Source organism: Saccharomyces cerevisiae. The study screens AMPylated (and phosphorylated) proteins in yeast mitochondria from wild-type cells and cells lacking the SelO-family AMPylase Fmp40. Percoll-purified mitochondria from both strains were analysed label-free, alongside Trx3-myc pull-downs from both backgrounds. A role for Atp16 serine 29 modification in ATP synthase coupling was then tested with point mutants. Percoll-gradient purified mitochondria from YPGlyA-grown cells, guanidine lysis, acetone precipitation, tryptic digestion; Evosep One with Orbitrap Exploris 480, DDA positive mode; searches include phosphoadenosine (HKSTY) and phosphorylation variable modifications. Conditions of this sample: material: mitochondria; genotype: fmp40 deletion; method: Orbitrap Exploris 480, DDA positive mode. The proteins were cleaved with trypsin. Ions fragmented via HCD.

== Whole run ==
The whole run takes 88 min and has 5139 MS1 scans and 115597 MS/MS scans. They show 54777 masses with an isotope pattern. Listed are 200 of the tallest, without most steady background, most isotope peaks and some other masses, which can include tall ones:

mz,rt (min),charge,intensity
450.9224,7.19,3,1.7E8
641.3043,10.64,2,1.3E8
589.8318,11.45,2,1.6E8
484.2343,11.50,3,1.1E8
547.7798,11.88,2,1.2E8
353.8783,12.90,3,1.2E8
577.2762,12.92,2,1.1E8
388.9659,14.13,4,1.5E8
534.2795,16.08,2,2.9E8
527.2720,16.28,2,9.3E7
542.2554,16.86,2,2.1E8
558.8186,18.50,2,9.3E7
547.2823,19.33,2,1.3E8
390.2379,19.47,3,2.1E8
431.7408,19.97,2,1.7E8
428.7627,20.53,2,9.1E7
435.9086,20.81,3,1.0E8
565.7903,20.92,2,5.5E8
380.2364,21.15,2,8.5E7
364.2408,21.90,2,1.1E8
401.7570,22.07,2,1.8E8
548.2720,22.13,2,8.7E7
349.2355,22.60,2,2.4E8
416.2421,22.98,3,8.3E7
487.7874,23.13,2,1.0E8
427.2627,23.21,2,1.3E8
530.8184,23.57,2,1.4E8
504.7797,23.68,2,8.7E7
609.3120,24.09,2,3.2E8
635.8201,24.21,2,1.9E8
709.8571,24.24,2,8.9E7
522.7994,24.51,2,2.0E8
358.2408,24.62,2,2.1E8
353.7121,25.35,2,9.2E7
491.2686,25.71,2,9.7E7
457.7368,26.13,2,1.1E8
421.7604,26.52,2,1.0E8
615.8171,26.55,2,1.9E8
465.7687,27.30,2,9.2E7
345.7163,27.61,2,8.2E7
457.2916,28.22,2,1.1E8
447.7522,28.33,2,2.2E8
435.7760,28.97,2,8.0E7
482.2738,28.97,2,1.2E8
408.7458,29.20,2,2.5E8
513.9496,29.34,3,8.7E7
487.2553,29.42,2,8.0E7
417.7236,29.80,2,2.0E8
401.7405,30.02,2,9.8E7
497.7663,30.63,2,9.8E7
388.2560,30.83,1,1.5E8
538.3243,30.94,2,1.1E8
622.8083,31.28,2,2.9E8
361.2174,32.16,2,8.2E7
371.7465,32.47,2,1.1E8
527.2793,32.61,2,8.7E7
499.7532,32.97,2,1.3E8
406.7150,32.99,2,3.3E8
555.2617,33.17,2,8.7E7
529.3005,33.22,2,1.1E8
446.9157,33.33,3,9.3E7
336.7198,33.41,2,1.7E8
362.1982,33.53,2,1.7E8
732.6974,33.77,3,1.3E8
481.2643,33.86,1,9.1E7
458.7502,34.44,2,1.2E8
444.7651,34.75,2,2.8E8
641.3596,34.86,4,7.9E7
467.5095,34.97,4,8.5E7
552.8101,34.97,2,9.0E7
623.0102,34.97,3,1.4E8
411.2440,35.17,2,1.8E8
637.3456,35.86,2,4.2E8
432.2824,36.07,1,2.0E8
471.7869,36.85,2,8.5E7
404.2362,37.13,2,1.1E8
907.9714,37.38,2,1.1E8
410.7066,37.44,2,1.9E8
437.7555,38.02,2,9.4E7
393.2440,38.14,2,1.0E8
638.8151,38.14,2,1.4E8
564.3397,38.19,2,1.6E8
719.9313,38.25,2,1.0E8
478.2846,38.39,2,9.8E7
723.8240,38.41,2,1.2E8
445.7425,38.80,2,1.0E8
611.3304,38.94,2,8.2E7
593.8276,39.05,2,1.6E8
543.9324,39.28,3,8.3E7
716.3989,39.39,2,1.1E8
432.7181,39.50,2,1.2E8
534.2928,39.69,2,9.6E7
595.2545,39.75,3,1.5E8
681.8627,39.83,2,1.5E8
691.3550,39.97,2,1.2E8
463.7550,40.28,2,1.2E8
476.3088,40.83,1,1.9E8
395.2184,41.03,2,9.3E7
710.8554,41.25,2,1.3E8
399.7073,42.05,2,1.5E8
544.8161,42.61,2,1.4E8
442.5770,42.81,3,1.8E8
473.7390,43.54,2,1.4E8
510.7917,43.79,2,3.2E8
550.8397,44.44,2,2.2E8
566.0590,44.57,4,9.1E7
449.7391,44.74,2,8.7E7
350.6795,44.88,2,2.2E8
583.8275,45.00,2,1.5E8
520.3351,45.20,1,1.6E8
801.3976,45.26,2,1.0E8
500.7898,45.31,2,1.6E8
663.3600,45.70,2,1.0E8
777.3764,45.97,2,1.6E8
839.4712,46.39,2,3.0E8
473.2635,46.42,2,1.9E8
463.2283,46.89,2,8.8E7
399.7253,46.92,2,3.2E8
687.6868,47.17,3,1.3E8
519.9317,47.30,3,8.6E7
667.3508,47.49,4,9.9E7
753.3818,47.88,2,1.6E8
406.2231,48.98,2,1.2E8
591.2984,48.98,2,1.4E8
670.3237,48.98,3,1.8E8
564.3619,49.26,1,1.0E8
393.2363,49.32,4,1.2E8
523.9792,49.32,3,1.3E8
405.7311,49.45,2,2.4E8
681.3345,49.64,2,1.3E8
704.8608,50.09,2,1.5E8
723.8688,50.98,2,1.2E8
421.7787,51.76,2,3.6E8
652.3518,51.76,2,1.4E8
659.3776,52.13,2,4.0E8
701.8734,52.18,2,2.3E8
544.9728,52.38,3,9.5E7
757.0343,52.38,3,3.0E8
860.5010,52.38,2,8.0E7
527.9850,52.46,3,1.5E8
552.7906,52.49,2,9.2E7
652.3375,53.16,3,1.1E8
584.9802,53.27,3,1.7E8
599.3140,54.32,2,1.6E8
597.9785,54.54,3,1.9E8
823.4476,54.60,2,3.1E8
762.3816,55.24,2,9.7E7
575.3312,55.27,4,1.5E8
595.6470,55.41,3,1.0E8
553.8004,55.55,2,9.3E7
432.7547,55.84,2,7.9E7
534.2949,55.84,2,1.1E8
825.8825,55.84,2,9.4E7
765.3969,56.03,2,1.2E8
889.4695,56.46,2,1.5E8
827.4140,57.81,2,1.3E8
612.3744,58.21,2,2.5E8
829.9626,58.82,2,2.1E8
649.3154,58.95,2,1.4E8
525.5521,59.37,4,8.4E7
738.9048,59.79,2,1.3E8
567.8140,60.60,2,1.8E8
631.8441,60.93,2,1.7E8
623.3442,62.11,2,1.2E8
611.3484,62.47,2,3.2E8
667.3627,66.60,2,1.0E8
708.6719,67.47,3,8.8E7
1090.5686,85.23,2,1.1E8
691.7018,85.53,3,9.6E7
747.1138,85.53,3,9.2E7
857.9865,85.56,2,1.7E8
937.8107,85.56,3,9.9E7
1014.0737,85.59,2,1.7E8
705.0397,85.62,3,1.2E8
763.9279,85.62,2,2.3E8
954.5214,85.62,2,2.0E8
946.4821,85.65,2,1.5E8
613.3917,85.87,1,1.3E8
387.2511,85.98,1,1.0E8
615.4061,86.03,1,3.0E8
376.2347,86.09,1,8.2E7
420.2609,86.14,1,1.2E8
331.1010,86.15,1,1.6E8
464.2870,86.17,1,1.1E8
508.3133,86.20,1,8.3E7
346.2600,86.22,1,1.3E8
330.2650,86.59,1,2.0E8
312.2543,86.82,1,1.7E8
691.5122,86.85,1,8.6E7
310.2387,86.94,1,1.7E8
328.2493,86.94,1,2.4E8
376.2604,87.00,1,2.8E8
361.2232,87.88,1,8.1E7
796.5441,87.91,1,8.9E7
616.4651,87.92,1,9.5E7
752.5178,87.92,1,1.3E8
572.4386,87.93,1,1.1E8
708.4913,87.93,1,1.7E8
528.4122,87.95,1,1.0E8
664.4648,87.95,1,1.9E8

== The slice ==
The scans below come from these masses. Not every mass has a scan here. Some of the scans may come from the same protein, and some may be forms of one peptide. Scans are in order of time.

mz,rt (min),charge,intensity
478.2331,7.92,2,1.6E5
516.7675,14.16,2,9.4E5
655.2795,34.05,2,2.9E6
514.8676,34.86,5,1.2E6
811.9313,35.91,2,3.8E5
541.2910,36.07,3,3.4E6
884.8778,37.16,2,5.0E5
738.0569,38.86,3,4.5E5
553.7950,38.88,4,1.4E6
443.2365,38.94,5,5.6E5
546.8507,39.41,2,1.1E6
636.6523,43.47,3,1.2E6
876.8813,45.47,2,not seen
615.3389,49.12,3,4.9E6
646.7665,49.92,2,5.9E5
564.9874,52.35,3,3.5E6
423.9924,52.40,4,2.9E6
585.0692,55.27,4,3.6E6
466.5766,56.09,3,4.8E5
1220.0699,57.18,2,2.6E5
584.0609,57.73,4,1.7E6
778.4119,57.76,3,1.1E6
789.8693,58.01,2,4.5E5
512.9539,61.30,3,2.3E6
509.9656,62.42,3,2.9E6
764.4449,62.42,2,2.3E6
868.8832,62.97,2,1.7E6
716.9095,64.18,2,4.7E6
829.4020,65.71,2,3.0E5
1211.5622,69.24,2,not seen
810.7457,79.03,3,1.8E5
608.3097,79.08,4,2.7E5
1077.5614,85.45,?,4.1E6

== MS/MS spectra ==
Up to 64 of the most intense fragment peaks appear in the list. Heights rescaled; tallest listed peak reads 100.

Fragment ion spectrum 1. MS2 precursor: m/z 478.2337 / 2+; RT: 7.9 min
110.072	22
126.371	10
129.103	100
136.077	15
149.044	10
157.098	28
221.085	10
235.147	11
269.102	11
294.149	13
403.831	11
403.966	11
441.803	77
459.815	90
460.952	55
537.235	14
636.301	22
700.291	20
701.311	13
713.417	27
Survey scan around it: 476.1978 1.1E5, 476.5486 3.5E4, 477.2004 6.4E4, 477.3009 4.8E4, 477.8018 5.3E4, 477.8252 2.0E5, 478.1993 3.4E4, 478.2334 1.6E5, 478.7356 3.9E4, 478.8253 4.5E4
Identified fragments: 129.103: a2; 136.077: immonium Y; 157.098: b2; 294.149: y2; 537.235: y4; 636.301: y5-CH4SO; 700.291: y5
Match: GVVYNEM(ox)K 99%

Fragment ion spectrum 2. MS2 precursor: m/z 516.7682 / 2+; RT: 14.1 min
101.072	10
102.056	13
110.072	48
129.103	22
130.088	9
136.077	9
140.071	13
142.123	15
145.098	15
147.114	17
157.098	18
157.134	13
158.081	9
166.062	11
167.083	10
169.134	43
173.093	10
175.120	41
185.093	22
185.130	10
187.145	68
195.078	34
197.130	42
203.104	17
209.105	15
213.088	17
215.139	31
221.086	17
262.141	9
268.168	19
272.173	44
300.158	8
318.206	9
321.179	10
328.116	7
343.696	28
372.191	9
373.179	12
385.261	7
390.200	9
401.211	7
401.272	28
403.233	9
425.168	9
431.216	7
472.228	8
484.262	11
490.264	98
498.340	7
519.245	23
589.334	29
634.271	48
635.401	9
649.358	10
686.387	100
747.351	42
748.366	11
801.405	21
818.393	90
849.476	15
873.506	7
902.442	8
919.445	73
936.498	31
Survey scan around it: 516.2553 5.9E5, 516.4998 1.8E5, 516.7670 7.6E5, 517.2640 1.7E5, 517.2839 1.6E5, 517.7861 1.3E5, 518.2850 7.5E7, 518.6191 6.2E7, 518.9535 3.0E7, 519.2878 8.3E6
Identified fragments: 101.072: immonium Q; 102.056: immonium E; 129.103: y1-H2O; 130.088: y1-NH3; 147.114: y1; 187.145: a2; 197.130: b2-H2O; 215.139: b2; 262.141: y2; 268.168: b3-H2O; 300.158: int(ALD); 372.191: y3-H2O; 373.179: y3-NH3; 390.200: y3; 519.245: y4; 634.271: y5; 747.351: y6; 818.393: y7; 919.445: y8
Match: ITALDEQDK 99%
Apparently also in the isolation window: ETDPVSVER (2+), giving 175.120: y1; 403.233: y3; 490.264: y4; 589.334: y5; 686.387: y6

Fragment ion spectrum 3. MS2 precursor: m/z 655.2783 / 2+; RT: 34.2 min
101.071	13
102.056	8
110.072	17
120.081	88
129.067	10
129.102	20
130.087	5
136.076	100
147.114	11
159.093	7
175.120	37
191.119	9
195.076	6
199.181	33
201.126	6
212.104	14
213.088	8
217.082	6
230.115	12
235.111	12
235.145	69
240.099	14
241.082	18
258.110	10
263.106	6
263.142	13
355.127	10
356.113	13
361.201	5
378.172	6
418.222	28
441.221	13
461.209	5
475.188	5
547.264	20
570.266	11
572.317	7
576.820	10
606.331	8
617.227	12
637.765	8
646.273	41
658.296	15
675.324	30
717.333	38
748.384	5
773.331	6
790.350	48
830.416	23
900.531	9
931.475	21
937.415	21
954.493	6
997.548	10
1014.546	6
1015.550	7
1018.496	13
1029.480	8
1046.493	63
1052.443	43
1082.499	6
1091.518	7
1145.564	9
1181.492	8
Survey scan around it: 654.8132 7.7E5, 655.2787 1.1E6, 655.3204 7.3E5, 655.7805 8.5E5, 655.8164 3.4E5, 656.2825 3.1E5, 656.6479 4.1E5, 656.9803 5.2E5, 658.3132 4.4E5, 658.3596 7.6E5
Identified fragments: 101.071: a1; 102.056: immonium E; 120.081: immonium F; 159.093: immonium W; 175.120: y1; 230.115: a2; 240.099: b2-H2O; 241.082: b2-NH3; 258.110: b2; 263.106: int(DF); 355.127: b3-H2O; 356.113: b3-NH3; 361.201: y2; 418.222: y3; 547.264: y4; 617.227: b5-H2O; 646.273: p-H2O++; 658.296: y5-NH3; 675.324: y5; 773.331: y6-NH3; 790.350: y6; 937.415: y7; 1052.443: y8; 1181.492: y9
Match: QEDFDQEGWR 99%

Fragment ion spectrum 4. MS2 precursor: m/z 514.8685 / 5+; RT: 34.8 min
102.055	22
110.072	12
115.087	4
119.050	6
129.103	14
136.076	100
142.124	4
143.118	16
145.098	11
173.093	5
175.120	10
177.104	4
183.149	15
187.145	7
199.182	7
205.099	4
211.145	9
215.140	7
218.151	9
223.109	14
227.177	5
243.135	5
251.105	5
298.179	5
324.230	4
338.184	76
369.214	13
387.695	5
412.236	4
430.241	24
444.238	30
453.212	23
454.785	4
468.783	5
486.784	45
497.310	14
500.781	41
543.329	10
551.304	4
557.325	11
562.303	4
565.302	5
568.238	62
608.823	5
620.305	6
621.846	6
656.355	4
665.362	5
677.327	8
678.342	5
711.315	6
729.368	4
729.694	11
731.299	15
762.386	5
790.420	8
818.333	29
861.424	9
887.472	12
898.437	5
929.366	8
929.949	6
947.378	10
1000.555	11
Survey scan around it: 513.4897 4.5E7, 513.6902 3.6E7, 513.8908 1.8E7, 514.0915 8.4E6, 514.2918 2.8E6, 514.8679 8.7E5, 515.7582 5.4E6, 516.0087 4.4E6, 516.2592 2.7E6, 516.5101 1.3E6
Identified fragments: 102.055: immonium E; 110.072: immonium H; 129.103: y1-H2O; 187.145: a2; 215.140: b2; 620.305: y16+++; 729.368: y19+++; 762.386: y20+++; 861.424: y15++; 898.437: y7; 929.949: y16++
Match: LTAVDLVHSQTGAEHLHIDRDDK 90%
Apparently also in the isolation window: KGTM(ox)KDPIIIESYDDYR (4+), giving 175.120: y1; 338.184: y2; 453.212: y3; 562.303: b5; 568.238: y4; 818.333: y6; 887.472: b8; 947.378: y7; 1000.555: b9

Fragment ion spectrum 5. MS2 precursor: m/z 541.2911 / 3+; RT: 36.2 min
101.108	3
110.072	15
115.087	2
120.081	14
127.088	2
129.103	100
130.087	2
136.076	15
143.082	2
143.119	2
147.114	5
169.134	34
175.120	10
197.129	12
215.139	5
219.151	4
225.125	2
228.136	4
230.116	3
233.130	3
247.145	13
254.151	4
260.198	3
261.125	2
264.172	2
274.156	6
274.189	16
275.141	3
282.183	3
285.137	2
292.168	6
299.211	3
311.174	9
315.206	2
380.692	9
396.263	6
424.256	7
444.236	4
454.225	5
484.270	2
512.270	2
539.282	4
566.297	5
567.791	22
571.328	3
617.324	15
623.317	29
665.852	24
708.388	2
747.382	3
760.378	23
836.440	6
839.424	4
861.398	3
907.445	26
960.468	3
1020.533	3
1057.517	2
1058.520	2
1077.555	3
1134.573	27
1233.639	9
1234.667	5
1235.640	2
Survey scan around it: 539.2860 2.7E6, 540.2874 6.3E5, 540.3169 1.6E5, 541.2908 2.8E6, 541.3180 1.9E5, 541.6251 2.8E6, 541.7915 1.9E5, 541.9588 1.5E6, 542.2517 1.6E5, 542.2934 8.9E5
Identified fragments: 101.108: a1; 110.072: immonium H; 120.081: immonium F; 136.076: immonium Y; 169.134: int(PV-CO); 175.120: y1; 197.129: int(PV); 228.136: int(GGI); 233.130: int(YP-CO); 254.151: int(PVG); 261.125: int(YP); 264.172: a2; 274.156: b2-H2O; 274.189: y2; 275.141: b2-NH3; 285.137: int(FH); 292.168: b2; 311.174: int(PVGG); 380.692: y6++; 424.256: int(PVGGI); 444.236: y12+++; 454.225: y7++; 539.282: y9++; 566.297: y4; 567.791: y10++; 571.328: int(PVGGIF); 617.324: y11++; 623.317: y5; 665.852: y12++; 747.382: y13++; 760.378: y6; 907.445: y7; 1020.533: y8; 1077.555: y9; 1134.573: y10; 1233.639: y11
Match: KYPVGGIFHGYEVR 99%

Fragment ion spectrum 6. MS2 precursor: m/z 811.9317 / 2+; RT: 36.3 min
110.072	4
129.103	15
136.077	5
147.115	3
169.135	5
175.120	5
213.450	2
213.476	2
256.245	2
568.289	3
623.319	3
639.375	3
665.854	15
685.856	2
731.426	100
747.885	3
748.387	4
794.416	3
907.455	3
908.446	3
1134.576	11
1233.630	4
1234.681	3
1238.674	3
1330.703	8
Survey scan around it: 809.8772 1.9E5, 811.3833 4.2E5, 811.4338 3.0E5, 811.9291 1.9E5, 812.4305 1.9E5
Identified fragments: 110.072: immonium H; 136.077: immonium Y; 175.120: y1; 623.319: y5; 665.854: y12++; 907.455: y7; 1134.576: y10; 1233.630: y11; 1330.703: y12
Match: KYPVGGIFHGYEVR isolated at M+1 90%

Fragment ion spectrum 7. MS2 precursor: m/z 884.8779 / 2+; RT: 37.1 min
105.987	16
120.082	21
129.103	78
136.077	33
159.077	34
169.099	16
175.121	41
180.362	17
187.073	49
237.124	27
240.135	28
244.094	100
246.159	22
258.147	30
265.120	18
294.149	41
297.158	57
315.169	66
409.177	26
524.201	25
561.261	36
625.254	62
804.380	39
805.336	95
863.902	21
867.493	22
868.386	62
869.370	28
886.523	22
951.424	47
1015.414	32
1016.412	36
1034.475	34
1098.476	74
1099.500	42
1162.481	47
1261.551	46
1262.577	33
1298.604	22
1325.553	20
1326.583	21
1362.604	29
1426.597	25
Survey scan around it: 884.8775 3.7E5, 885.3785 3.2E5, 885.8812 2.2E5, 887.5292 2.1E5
Identified fragments: 120.082: immonium F; 129.103: y1-H2O; 136.077: immonium Y; 159.077: a2; 187.073: b2; 240.135: int(GVT-H2O); 244.094: b3; 258.147: int(GVT); 294.149: y2; 409.177: y3; 524.201: y4; 625.254: y5; 804.380: y8-CH4SO; 868.386: y8; 1015.414: y9; 1016.412: y9 M+1; 1162.481: y10; 1261.551: y11-CH4SO; 1325.553: y11; 1362.604: y12-CH4SO; 1426.597: y12
Match: GEGVTYFM(ox)SGVTDDM(ox)K 99%

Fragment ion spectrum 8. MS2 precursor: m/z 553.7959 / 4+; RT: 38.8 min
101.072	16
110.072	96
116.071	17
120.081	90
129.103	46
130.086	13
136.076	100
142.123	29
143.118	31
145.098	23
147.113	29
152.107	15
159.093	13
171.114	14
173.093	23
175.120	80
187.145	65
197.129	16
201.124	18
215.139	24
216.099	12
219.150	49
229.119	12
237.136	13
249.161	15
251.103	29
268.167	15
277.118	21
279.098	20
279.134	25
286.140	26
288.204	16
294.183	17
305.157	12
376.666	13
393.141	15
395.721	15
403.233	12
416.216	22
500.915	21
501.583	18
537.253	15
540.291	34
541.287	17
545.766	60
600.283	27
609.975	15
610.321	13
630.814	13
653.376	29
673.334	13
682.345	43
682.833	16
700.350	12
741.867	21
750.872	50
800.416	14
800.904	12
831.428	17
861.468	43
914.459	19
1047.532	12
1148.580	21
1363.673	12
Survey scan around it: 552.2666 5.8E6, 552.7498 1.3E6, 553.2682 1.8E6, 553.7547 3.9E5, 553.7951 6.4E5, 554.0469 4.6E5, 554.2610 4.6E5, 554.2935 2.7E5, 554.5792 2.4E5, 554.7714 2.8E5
Against scan 4, the neutral mass is about 358.15 Da lighter. Shared peaks include that scan's b2. Moved by the same mass, divided by the ion's charge: that scan's y7 to 540.291 (y4 here), y15++ to 682.345 (y12++ here), y16++ to 750.872 (y13++ here), y16+++ to 500.915 (y13+++ here), y19+++ to 609.975 (y16+++ here).
Identified fragments: 101.072: immonium Q; 110.072: immonium H; 175.120: y1; 187.145: a2; 197.129: b2-H2O; 215.139: b2; 268.167: b3-H2O; 286.140: int(AVD); 395.721: y6++; 403.233: y3; 500.915: y13+++; 540.291: y4; 609.975: y16+++; 653.376: y5; 673.334: y12-H2O++; 682.345: y12++; 741.867: y13-H2O++; 750.872: y13++; 800.416: y14++; 914.459: y16++; 1047.532: y9; 1148.580: y10; 1363.673: y12
Match: LTAVDLVHSQTGAEHLHIDR 98%

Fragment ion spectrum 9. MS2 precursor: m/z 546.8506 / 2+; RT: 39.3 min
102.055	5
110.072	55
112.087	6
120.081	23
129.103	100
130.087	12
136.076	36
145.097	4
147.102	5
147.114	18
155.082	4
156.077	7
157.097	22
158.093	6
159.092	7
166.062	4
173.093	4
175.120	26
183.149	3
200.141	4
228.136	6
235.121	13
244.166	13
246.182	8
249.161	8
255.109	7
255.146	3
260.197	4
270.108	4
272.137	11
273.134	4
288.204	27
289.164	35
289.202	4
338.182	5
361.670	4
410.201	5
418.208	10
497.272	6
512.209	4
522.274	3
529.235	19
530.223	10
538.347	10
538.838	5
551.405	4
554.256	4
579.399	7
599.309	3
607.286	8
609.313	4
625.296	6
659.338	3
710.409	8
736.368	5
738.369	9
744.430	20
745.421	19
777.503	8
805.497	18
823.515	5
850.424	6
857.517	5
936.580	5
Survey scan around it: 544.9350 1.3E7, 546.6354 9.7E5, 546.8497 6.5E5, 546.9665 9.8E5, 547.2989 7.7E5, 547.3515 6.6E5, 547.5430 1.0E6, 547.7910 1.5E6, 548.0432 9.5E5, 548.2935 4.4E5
Identified fragments: 102.055: immonium E; 112.087: immonium R-NH3; 158.093: y1-NH3; 175.120: y1; 288.204: y2; 497.272: y4-NH3; 551.405: a5; 579.399: b5; 777.503: a7; 805.497: b7; 823.515: y7; 936.580: y8
Match: RILPVPELR 90%

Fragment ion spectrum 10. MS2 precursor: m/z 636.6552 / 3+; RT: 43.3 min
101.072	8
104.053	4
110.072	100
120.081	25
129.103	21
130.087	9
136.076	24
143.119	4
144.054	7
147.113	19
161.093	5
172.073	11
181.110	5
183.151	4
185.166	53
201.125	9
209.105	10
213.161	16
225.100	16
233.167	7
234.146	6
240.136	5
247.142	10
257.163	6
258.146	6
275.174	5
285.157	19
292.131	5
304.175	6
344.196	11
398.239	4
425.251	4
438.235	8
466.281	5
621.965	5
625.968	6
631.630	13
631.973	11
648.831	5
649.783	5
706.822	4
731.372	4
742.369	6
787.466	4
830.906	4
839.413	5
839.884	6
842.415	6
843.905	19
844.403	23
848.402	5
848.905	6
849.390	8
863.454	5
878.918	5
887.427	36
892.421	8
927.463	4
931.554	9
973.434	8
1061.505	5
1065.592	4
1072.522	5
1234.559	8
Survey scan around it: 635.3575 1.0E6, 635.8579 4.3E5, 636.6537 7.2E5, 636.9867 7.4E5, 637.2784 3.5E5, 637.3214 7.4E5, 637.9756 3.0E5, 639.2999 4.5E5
Identified fragments: 101.072: immonium Q; 104.053: immonium M; 110.072: immonium H; 129.103: y1-H2O; 130.087: y1-NH3; 136.076: immonium Y; 147.113: y1; 185.166: a2; 213.161: b2; 257.163: y2-H2O; 258.146: y2-NH3; 275.174: y2; 285.157: int(LGN); 438.235: y3; 649.783: y11++; 839.884: y15-NH3++; 842.415: y7; 848.402: y15++; 848.905: y15++ M+1; 1234.559: y11-CH4SO
Match: VLGNLLM(ox)DGHSSVMYQK 90%

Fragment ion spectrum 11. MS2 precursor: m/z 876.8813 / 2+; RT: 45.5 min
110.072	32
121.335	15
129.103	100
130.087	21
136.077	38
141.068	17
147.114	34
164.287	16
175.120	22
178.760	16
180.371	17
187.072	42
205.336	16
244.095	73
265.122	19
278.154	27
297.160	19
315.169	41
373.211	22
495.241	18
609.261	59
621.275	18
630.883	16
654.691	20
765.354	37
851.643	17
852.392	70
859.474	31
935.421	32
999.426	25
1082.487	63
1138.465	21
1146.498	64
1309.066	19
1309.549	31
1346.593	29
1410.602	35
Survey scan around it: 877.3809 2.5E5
Compared with scan 7, the neutral mass is about 15.99 Da lighter. Shared peaks include that scan's b2 and b3. Moved by the same mass: scan 7's y2 to 278.154, y5 to 609.261, y8 to 852.392, y9 to 999.426, y10 to 1146.498.
Identified fragments: 129.103: y1-H2O; 130.087: y1-NH3; 136.077: immonium Y; 147.114: y1; 187.072: b2; 244.095: b3; 265.122: int(TY); 278.154: y2; 609.261: y5; 765.354: y7; 852.392: y8; 935.421: y9-CH4SO; 999.426: y9; 1082.487: y10-CH4SO; 1146.498: y10; 1309.549: y11; 1410.602: y12
Match: GEGVTYFM(ox)SGVTDDMK 99%

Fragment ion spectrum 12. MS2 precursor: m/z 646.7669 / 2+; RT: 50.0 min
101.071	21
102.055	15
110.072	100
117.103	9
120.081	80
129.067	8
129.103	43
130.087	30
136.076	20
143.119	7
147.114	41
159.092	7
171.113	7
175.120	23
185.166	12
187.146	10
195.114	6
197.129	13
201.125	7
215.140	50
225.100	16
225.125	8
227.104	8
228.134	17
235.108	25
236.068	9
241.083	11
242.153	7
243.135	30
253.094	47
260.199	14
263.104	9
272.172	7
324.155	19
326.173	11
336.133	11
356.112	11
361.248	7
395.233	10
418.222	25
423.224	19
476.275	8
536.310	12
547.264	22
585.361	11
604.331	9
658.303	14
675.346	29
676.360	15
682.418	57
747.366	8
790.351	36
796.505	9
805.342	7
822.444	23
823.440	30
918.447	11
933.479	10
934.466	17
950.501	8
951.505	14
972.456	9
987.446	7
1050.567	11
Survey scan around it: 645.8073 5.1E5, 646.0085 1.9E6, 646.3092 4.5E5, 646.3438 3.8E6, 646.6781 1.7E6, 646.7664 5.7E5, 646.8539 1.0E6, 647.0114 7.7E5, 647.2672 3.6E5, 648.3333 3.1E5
Against scan 3, this peptide measures about 17.02 Da lighter. Recurring here: that scan's y1, y3, y4 and y6. Moved by the same mass: that scan's b2 to 241.083.
Identified fragments: 101.071: immonium Q; 102.055: immonium E; 120.081: immonium F; 159.092: immonium W; 175.120: y1; 241.083: b2; 356.112: b3; 418.222: y3; 547.264: y4; 658.303: y5-NH3; 790.351: y6
Match: (pyro)-QEDFDQEGWR 99%

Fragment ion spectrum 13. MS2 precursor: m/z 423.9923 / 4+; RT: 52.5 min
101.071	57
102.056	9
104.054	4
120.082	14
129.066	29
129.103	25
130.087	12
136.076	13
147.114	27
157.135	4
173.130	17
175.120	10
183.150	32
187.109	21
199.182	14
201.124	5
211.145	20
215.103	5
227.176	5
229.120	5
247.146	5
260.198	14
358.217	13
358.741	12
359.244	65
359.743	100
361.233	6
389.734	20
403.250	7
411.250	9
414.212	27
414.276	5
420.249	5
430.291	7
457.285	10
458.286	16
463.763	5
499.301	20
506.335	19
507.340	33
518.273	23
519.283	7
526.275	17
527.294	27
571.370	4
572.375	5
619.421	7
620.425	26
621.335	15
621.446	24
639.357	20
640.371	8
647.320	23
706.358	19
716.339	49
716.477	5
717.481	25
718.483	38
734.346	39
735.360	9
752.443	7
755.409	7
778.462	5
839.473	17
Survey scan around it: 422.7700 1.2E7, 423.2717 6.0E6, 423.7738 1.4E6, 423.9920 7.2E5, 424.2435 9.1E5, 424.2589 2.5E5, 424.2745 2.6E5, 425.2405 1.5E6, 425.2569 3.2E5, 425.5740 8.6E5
Identified fragments: 101.071: immonium Q; 102.056: immonium E; 175.120: y1; 411.250: y3; 414.212: b3; 420.249: y7++; 499.301: a4; 519.283: b9-NH3++; 526.275: y4; 527.294: b4; 639.357: y5; 640.371: b5; 752.443: y6; 755.409: b6; 839.473: y7
Match: REQLLDVSLLDVHR 99%

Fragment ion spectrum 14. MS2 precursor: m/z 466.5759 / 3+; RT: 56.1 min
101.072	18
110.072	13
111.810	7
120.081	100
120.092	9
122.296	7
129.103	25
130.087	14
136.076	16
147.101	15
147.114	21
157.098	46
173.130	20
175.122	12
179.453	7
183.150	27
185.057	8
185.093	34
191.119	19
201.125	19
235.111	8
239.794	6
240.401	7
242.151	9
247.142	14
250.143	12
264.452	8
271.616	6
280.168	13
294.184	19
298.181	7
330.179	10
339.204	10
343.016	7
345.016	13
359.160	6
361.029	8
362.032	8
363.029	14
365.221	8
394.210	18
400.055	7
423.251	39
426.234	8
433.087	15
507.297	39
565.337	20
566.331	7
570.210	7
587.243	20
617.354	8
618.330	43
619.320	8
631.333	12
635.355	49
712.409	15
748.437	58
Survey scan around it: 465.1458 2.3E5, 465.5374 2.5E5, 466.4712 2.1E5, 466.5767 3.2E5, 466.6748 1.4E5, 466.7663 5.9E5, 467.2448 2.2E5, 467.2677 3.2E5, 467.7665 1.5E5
Identified fragments: 120.081: immonium F; 129.103: y1-H2O; 130.087: y1-NH3; 147.114: y1; 294.184: y2; 359.160: b3; 365.221: y3; 565.337: y5; 587.243: b5; 712.409: y6
Match: DDKNNVFSIAFK 99%

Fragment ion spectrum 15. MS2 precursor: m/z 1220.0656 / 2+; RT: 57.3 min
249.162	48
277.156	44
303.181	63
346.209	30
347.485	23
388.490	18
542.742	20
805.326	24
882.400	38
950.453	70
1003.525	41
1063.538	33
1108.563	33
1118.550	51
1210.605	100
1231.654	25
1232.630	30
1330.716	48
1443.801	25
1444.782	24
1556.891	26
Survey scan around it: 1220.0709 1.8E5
Identified fragments: 249.162: a2; 277.156: b2; 346.209: y3; 950.453: y9; 1063.538: y10; 1210.605: y11
Match: YIVDTNNM(ox)NFFITSDSDVQAK isolated at M+1 40%; else YIVDTNN(deam)M(ox)NFFITSDSDVQAK 15%; else YIVDTN(deam)NM(ox)NFFITSDSDVQAK 15%; else YIVDTNNM(ox)N(deam)FFITSDSDVQAK 10%

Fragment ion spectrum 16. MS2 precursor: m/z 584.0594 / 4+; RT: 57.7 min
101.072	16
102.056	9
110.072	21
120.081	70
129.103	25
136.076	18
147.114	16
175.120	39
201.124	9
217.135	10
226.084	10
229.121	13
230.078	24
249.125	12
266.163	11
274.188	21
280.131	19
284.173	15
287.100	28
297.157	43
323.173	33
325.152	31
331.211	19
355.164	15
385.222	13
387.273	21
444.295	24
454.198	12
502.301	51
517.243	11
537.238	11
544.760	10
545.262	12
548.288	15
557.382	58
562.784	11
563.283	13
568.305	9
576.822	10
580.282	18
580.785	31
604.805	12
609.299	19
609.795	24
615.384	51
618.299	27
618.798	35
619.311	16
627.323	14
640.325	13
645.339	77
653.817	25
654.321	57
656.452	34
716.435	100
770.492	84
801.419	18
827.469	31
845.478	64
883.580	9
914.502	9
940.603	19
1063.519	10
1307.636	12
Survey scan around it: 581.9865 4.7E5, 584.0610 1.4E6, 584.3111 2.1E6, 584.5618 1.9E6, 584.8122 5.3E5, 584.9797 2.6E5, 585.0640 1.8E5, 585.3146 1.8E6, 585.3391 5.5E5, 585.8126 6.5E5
Identified fragments: 101.072: immonium Q; 110.072: immonium H; 120.081: immonium F; 129.103: y1-H2O; 136.076: immonium Y; 147.114: y1; 217.135: a2; 266.163: y2-H2O; 284.173: y2; 323.173: y5++; 385.222: y3; 545.262: b9-H2O++; 548.288: y4; 609.299: b10-H2O++; 609.795: b10-H2O++ M+1; 618.299: b10++; 618.798: b10++ M+1; 627.323: y5-H2O; 645.339: y5; 653.817: b11++
Match: FPFQVHYTSQALLGVPYTHK 90%

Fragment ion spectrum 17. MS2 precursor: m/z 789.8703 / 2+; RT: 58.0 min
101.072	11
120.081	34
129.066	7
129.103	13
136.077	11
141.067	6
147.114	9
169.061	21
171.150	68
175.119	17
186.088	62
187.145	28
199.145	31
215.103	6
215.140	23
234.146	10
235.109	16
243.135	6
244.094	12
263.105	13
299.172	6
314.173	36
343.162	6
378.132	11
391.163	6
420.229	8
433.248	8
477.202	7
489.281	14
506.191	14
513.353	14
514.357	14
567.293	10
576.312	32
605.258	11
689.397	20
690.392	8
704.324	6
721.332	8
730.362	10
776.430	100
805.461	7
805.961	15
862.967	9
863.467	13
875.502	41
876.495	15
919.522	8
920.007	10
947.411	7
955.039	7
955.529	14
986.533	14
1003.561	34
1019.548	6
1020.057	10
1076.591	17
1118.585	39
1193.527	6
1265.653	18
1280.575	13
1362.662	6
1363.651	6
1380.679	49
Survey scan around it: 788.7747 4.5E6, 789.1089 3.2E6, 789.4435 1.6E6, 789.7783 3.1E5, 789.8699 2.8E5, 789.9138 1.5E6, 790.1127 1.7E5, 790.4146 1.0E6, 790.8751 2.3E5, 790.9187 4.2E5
Identified fragments: 101.072: immonium Q; 120.081: immonium F; 129.103: y1-H2O; 136.077: immonium Y; 147.114: y1; 169.061: b2-NH3; 186.088: b2; 234.146: y2; 299.172: b3; 420.229: y3; 567.293: y4; 730.362: y5; 1193.527: y9; 1280.575: y10
Match: GQISN(deam)ANYYFWSK 60%; else GQISNAN(deam)YYFWSK 40%

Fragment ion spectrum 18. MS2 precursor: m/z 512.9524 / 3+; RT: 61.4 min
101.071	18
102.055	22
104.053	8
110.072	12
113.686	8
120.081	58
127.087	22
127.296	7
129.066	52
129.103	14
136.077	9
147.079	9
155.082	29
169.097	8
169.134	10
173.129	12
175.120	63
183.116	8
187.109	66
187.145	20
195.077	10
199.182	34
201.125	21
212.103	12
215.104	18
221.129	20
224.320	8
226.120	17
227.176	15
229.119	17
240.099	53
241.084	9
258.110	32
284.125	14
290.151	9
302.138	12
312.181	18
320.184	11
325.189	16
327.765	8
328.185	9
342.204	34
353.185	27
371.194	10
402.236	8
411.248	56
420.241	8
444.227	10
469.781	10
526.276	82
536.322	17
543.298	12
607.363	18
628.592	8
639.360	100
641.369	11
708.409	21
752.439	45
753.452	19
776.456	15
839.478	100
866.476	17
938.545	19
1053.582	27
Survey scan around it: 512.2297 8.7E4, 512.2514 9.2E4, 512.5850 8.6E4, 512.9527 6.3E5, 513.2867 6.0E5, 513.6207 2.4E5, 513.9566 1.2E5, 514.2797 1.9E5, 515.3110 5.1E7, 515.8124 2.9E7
Relative to scan 13, the neutral mass is about 156.10 Da lighter. The peaks in common include scan 13's y1, y3, y4, y5, y6, y7 and y7++. Moved by the same mass: scan 13's b3 to 258.110 (b2 here), b4 to 371.194 (b3 here).
Identified fragments: 101.071: immonium Q; 102.055: a1; 110.072: immonium H; 169.097: int(VS-H2O); 173.129: int(SL-CO); 175.120: y1; 183.116: int(SL-H2O); 187.109: int(VS); 199.182: int(LL-CO); 201.125: int(SL); 215.104: int(DV); 227.176: int(LL); 229.119: int(LD); 240.099: b2-H2O; 241.084: b2-NH3; 258.110: b2; 284.125: int(DVS-H2O); 302.138: int(DVS); 312.181: y2; 320.184: y5++; 328.185: int(LDV); 342.204: int(LLD); 353.185: b3-H2O; 371.194: b3; 411.248: y3; 420.241: y7++; 469.781: y8++; 526.276: y4; 639.360: y5; 752.439: y6; 839.478: y7; 938.545: y8; 1053.582: y9
Match: EQLLDVSLLDVHR 99%

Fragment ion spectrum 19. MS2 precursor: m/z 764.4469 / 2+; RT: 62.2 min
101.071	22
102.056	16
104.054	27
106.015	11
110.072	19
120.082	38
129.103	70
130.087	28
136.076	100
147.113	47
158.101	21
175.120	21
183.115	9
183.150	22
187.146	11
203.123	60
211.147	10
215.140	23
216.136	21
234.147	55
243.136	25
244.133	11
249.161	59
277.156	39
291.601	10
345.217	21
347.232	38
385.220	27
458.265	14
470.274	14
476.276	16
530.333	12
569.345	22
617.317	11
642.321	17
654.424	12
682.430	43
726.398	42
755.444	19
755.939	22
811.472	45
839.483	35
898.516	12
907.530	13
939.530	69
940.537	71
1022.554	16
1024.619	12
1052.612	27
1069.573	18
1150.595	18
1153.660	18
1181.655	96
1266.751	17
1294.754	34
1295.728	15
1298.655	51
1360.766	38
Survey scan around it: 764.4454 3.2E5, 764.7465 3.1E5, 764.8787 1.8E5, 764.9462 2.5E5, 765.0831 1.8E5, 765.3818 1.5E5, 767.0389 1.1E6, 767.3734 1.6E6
Identified fragments: 101.071: immonium Q; 102.056: immonium E; 129.103: y1-H2O; 130.087: y1-NH3; 147.113: y1; 216.136: y2-H2O; 234.147: y2; 347.232: y3; 385.220: b3; 458.265: y4-H2O; 470.274: b8++; 476.276: y4; 569.345: b5; 682.430: b6; 755.444: p-H2O++; 755.939: p-NH3++; 811.472: b7; 939.530: b8; 940.537: b8 M+1; 1024.619: a9; 1052.612: b9; 1153.660: a10; 1181.655: b10; 1266.751: a11; 1294.754: b11
Match: RIDAIIEQLELSK 99%

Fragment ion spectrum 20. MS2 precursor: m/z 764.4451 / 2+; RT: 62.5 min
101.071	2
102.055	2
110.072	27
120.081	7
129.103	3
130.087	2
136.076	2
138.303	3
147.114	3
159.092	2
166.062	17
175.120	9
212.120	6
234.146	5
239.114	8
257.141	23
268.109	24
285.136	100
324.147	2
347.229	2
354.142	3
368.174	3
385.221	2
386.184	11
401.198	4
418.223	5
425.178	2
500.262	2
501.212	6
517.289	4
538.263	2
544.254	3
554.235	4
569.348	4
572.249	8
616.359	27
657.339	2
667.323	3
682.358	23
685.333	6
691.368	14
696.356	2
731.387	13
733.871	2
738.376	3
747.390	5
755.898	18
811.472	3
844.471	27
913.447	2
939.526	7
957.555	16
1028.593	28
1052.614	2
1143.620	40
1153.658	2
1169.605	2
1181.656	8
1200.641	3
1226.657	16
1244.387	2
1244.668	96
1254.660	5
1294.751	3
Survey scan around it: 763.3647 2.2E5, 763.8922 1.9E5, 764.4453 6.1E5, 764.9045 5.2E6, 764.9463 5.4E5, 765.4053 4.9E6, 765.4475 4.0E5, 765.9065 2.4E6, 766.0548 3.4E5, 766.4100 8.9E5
Same precursor as scan 19 and at about the same time. The peaks in common include that scan's b7, b8, b9, b10, b11, y1, y2 and y3.
Identified fragments: 101.071: immonium Q; 102.055: immonium E; 129.103: y1-H2O; 130.087: y1-NH3; 147.114: y1; 234.146: y2; 347.229: y3; 385.221: b3; 569.348: b5; 811.472: b7; 939.526: b8; 1052.614: b9; 1153.658: a10; 1181.656: b10; 1294.751: b11
Match: RIDAIIEQLELSK 90%

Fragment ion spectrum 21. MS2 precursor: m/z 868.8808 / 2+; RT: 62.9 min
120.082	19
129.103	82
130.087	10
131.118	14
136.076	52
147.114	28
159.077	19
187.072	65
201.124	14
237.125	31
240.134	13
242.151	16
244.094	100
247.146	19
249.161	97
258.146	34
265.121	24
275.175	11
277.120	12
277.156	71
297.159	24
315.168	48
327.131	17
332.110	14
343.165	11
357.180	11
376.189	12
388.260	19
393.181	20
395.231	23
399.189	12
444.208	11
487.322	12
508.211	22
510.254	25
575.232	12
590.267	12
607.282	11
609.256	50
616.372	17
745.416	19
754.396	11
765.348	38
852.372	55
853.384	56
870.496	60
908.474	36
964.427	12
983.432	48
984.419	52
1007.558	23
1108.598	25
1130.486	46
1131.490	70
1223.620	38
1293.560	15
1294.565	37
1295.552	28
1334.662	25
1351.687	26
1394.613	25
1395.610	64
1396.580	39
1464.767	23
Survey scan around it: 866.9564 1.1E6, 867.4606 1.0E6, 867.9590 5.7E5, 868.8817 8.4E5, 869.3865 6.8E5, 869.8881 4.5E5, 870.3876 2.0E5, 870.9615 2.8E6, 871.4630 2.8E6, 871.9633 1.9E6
Relative to scan 11, the neutral mass is about 16.00 Da lighter. Shared peaks include that scan's b2, b3, y1, y5 and y7. Shifted by that mass: scan 11's y9 to 983.432, y10 to 1130.486, y11 to 1293.560, y12 to 1394.613.
Identified fragments: 120.082: immonium F; 129.103: y1-H2O; 130.087: y1-NH3; 136.076: immonium Y; 147.114: y1; 159.077: a2; 187.072: b2; 240.134: int(GVT-H2O); 244.094: b3; 258.146: int(GVT); 315.168: a4; 332.110: int(TDD); 343.165: b4; 393.181: y3; 444.208: b5; 508.211: y4; 607.282: b6; 609.256: y5; 765.348: y7; 852.372: y8; 983.432: y9; 1130.486: y10; 1293.560: y11; 1394.613: y12
Match: GEGVTYFMSGVTDDMK 99%

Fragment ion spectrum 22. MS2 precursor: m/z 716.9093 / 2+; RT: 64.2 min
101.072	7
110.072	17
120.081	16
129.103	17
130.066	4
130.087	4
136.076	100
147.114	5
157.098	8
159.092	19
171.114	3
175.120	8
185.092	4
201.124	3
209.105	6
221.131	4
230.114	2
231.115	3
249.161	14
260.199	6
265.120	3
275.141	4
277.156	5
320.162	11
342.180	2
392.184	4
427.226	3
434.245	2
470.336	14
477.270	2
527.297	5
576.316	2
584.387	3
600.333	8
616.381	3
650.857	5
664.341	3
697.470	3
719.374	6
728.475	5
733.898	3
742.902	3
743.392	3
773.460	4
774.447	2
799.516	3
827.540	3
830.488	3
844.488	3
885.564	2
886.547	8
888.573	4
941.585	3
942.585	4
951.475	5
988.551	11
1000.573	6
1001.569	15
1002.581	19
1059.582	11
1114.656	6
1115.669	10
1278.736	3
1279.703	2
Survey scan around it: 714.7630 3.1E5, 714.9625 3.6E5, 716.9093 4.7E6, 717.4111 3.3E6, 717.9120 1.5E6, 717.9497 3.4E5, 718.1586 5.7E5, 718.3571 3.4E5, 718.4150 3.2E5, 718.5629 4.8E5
Identified fragments: 129.103: a2; 130.087: y1-NH3; 136.076: immonium Y; 147.114: y1; 157.098: b2; 260.199: y2; 320.162: b3; 392.184: int(YLD); 470.336: y4; 584.387: y5; 697.470: y6; 1000.573: y9
Match: GVYLDSTLNPLLK 99%

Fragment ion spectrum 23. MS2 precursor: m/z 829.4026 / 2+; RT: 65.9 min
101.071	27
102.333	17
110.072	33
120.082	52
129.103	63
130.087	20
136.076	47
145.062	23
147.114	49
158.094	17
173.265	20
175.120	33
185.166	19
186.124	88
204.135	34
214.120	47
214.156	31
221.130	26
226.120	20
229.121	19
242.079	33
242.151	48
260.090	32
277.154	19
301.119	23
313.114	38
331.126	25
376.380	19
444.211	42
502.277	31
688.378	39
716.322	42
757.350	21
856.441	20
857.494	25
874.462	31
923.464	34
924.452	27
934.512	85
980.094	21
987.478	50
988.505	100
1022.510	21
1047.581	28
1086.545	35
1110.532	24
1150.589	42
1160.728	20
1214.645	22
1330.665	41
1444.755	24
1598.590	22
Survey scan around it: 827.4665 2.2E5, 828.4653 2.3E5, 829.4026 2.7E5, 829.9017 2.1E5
Identified fragments: 101.071: immonium Q; 120.082: immonium F; 129.103: y1-H2O; 130.087: y1-NH3; 145.062: a2; 147.114: y1; 242.079: b3-H2O; 260.090: b3; 277.154: y2-NH3; 313.114: b4-H2O; 331.126: b4; 444.211: b5; 856.441: y7; 987.478: y8; 1086.545: y9
Match: DGSALQVMSNM(ox)LTFK 85%; else DGSALQVM(ox)SNMLTFK 5%
Apparently also in the isolation window: NVLDNLNWSVVNNR (2+), giving 175.120: y1; 214.120: b2; 502.277: y4; 688.378: y6; 874.462: y7; 988.505: y8; 1330.665: y11

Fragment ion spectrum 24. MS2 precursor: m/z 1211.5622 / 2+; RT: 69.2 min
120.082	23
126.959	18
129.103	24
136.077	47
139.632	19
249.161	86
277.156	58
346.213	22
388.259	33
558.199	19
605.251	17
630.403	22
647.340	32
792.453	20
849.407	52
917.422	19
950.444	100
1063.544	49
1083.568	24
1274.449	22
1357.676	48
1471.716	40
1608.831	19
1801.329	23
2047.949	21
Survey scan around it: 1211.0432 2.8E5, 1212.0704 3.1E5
Identified fragments: 120.082: immonium F; 129.103: y1-H2O; 136.077: immonium Y; 249.161: a2; 277.156: b2; 346.213: y3; 647.340: y6; 849.407: y8; 950.444: y9; 1063.544: y10; 1357.676: y12; 1471.716: y13
Match: YIVDTNNMNFFITSDSDVQAK 90%

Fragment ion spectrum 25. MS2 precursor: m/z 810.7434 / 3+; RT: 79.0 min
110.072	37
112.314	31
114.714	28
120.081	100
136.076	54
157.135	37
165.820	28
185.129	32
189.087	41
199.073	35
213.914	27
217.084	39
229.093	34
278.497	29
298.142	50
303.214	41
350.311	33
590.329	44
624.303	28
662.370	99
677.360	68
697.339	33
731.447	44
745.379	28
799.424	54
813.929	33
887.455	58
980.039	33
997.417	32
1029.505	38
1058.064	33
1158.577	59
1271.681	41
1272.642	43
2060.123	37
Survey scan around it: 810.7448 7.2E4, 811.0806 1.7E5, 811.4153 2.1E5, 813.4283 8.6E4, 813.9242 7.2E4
Identified fragments: 110.072: immonium H; 120.081: immonium F; 189.087: a2; 199.073: b2-H2O; 217.084: b2; 229.093: int(NN); 298.142: b3-H2O; 303.214: y2; 662.370: y5; 799.424: y6; 813.929: y13++; 887.455: y14++; 1029.505: y8; 1158.577: y9; 1272.642: b11
Match: DTVNNIFQNLLETEHPFDRK 90%

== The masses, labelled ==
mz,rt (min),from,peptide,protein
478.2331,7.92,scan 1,GVVYNEM(ox)K,CYM1
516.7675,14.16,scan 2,ITALDEQDK,CYM1
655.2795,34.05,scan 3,QEDFDQEGWR,CYM1
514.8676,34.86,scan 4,LTAVDLVHSQTGAEHLHIDRDDK,CYM1
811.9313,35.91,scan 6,KYPVGGIFHGYEVR isolated at M+1,CYM1
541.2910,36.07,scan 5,KYPVGGIFHGYEVR,CYM1
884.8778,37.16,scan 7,GEGVTYFM(ox)SGVTDDM(ox)K,CYM1
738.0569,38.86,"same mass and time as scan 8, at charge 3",LTAVDLVHSQTGAEHLHIDR,CYM1
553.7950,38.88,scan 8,LTAVDLVHSQTGAEHLHIDR,CYM1
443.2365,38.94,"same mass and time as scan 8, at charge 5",LTAVDLVHSQTGAEHLHIDR,CYM1
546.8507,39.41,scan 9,RILPVPELR,CYM1
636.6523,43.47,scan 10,VLGNLLM(ox)DGHSSVMYQK,CYM1
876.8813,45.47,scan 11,GEGVTYFM(ox)SGVTDDMK,CYM1
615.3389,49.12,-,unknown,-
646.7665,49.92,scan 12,(pyro)-QEDFDQEGWR,CYM1
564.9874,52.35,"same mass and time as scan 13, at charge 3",REQLLDVSLLDVHR,CYM1
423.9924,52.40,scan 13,REQLLDVSLLDVHR,CYM1
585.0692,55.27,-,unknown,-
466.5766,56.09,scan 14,DDKNNVFSIAFK,CYM1
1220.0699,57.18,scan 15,YIVDTNNM(ox)NFFITSDSDVQAK isolated at M+1 (uncertain),CYM1
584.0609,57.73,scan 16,FPFQVHYTSQALLGVPYTHK,CYM1
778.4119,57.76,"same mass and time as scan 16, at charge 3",FPFQVHYTSQALLGVPYTHK,CYM1
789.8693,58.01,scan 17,GQISN(deam)ANYYFWSK (site uncertain),CYM1
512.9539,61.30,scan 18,EQLLDVSLLDVHR,CYM1
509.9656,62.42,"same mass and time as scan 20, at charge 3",RIDAIIEQLELSK,CYM1
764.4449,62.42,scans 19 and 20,RIDAIIEQLELSK,CYM1
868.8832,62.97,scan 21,GEGVTYFMSGVTDDMK,CYM1
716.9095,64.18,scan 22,GVYLDSTLNPLLK,CYM1
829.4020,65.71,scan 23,DGSALQVMSNM(ox)LTFK (site uncertain),CYM1
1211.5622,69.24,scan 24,YIVDTNNMNFFITSDSDVQAK,CYM1
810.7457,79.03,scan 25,DTVNNIFQNLLETEHPFDRK,CYM1
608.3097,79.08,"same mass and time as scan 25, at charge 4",DTVNNIFQNLLETEHPFDRK,CYM1
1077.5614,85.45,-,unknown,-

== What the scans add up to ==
- Scans 1, 2, 3, 4, 5, 6, 7, 8, 9, 10, 11, 12, 13, 14, 15, 16, 17, 18, 19, 20, 21, 22, 23, 24 and 25: 19 peptides of Presequence protease, mitochondrial (CYM1, P32898). These scans cover residues 19-73, 141-163, 180-200, 323-339, 379-411, 501-509, 747-767, 809-843, 923-938 and 942-955 of its 989 residues.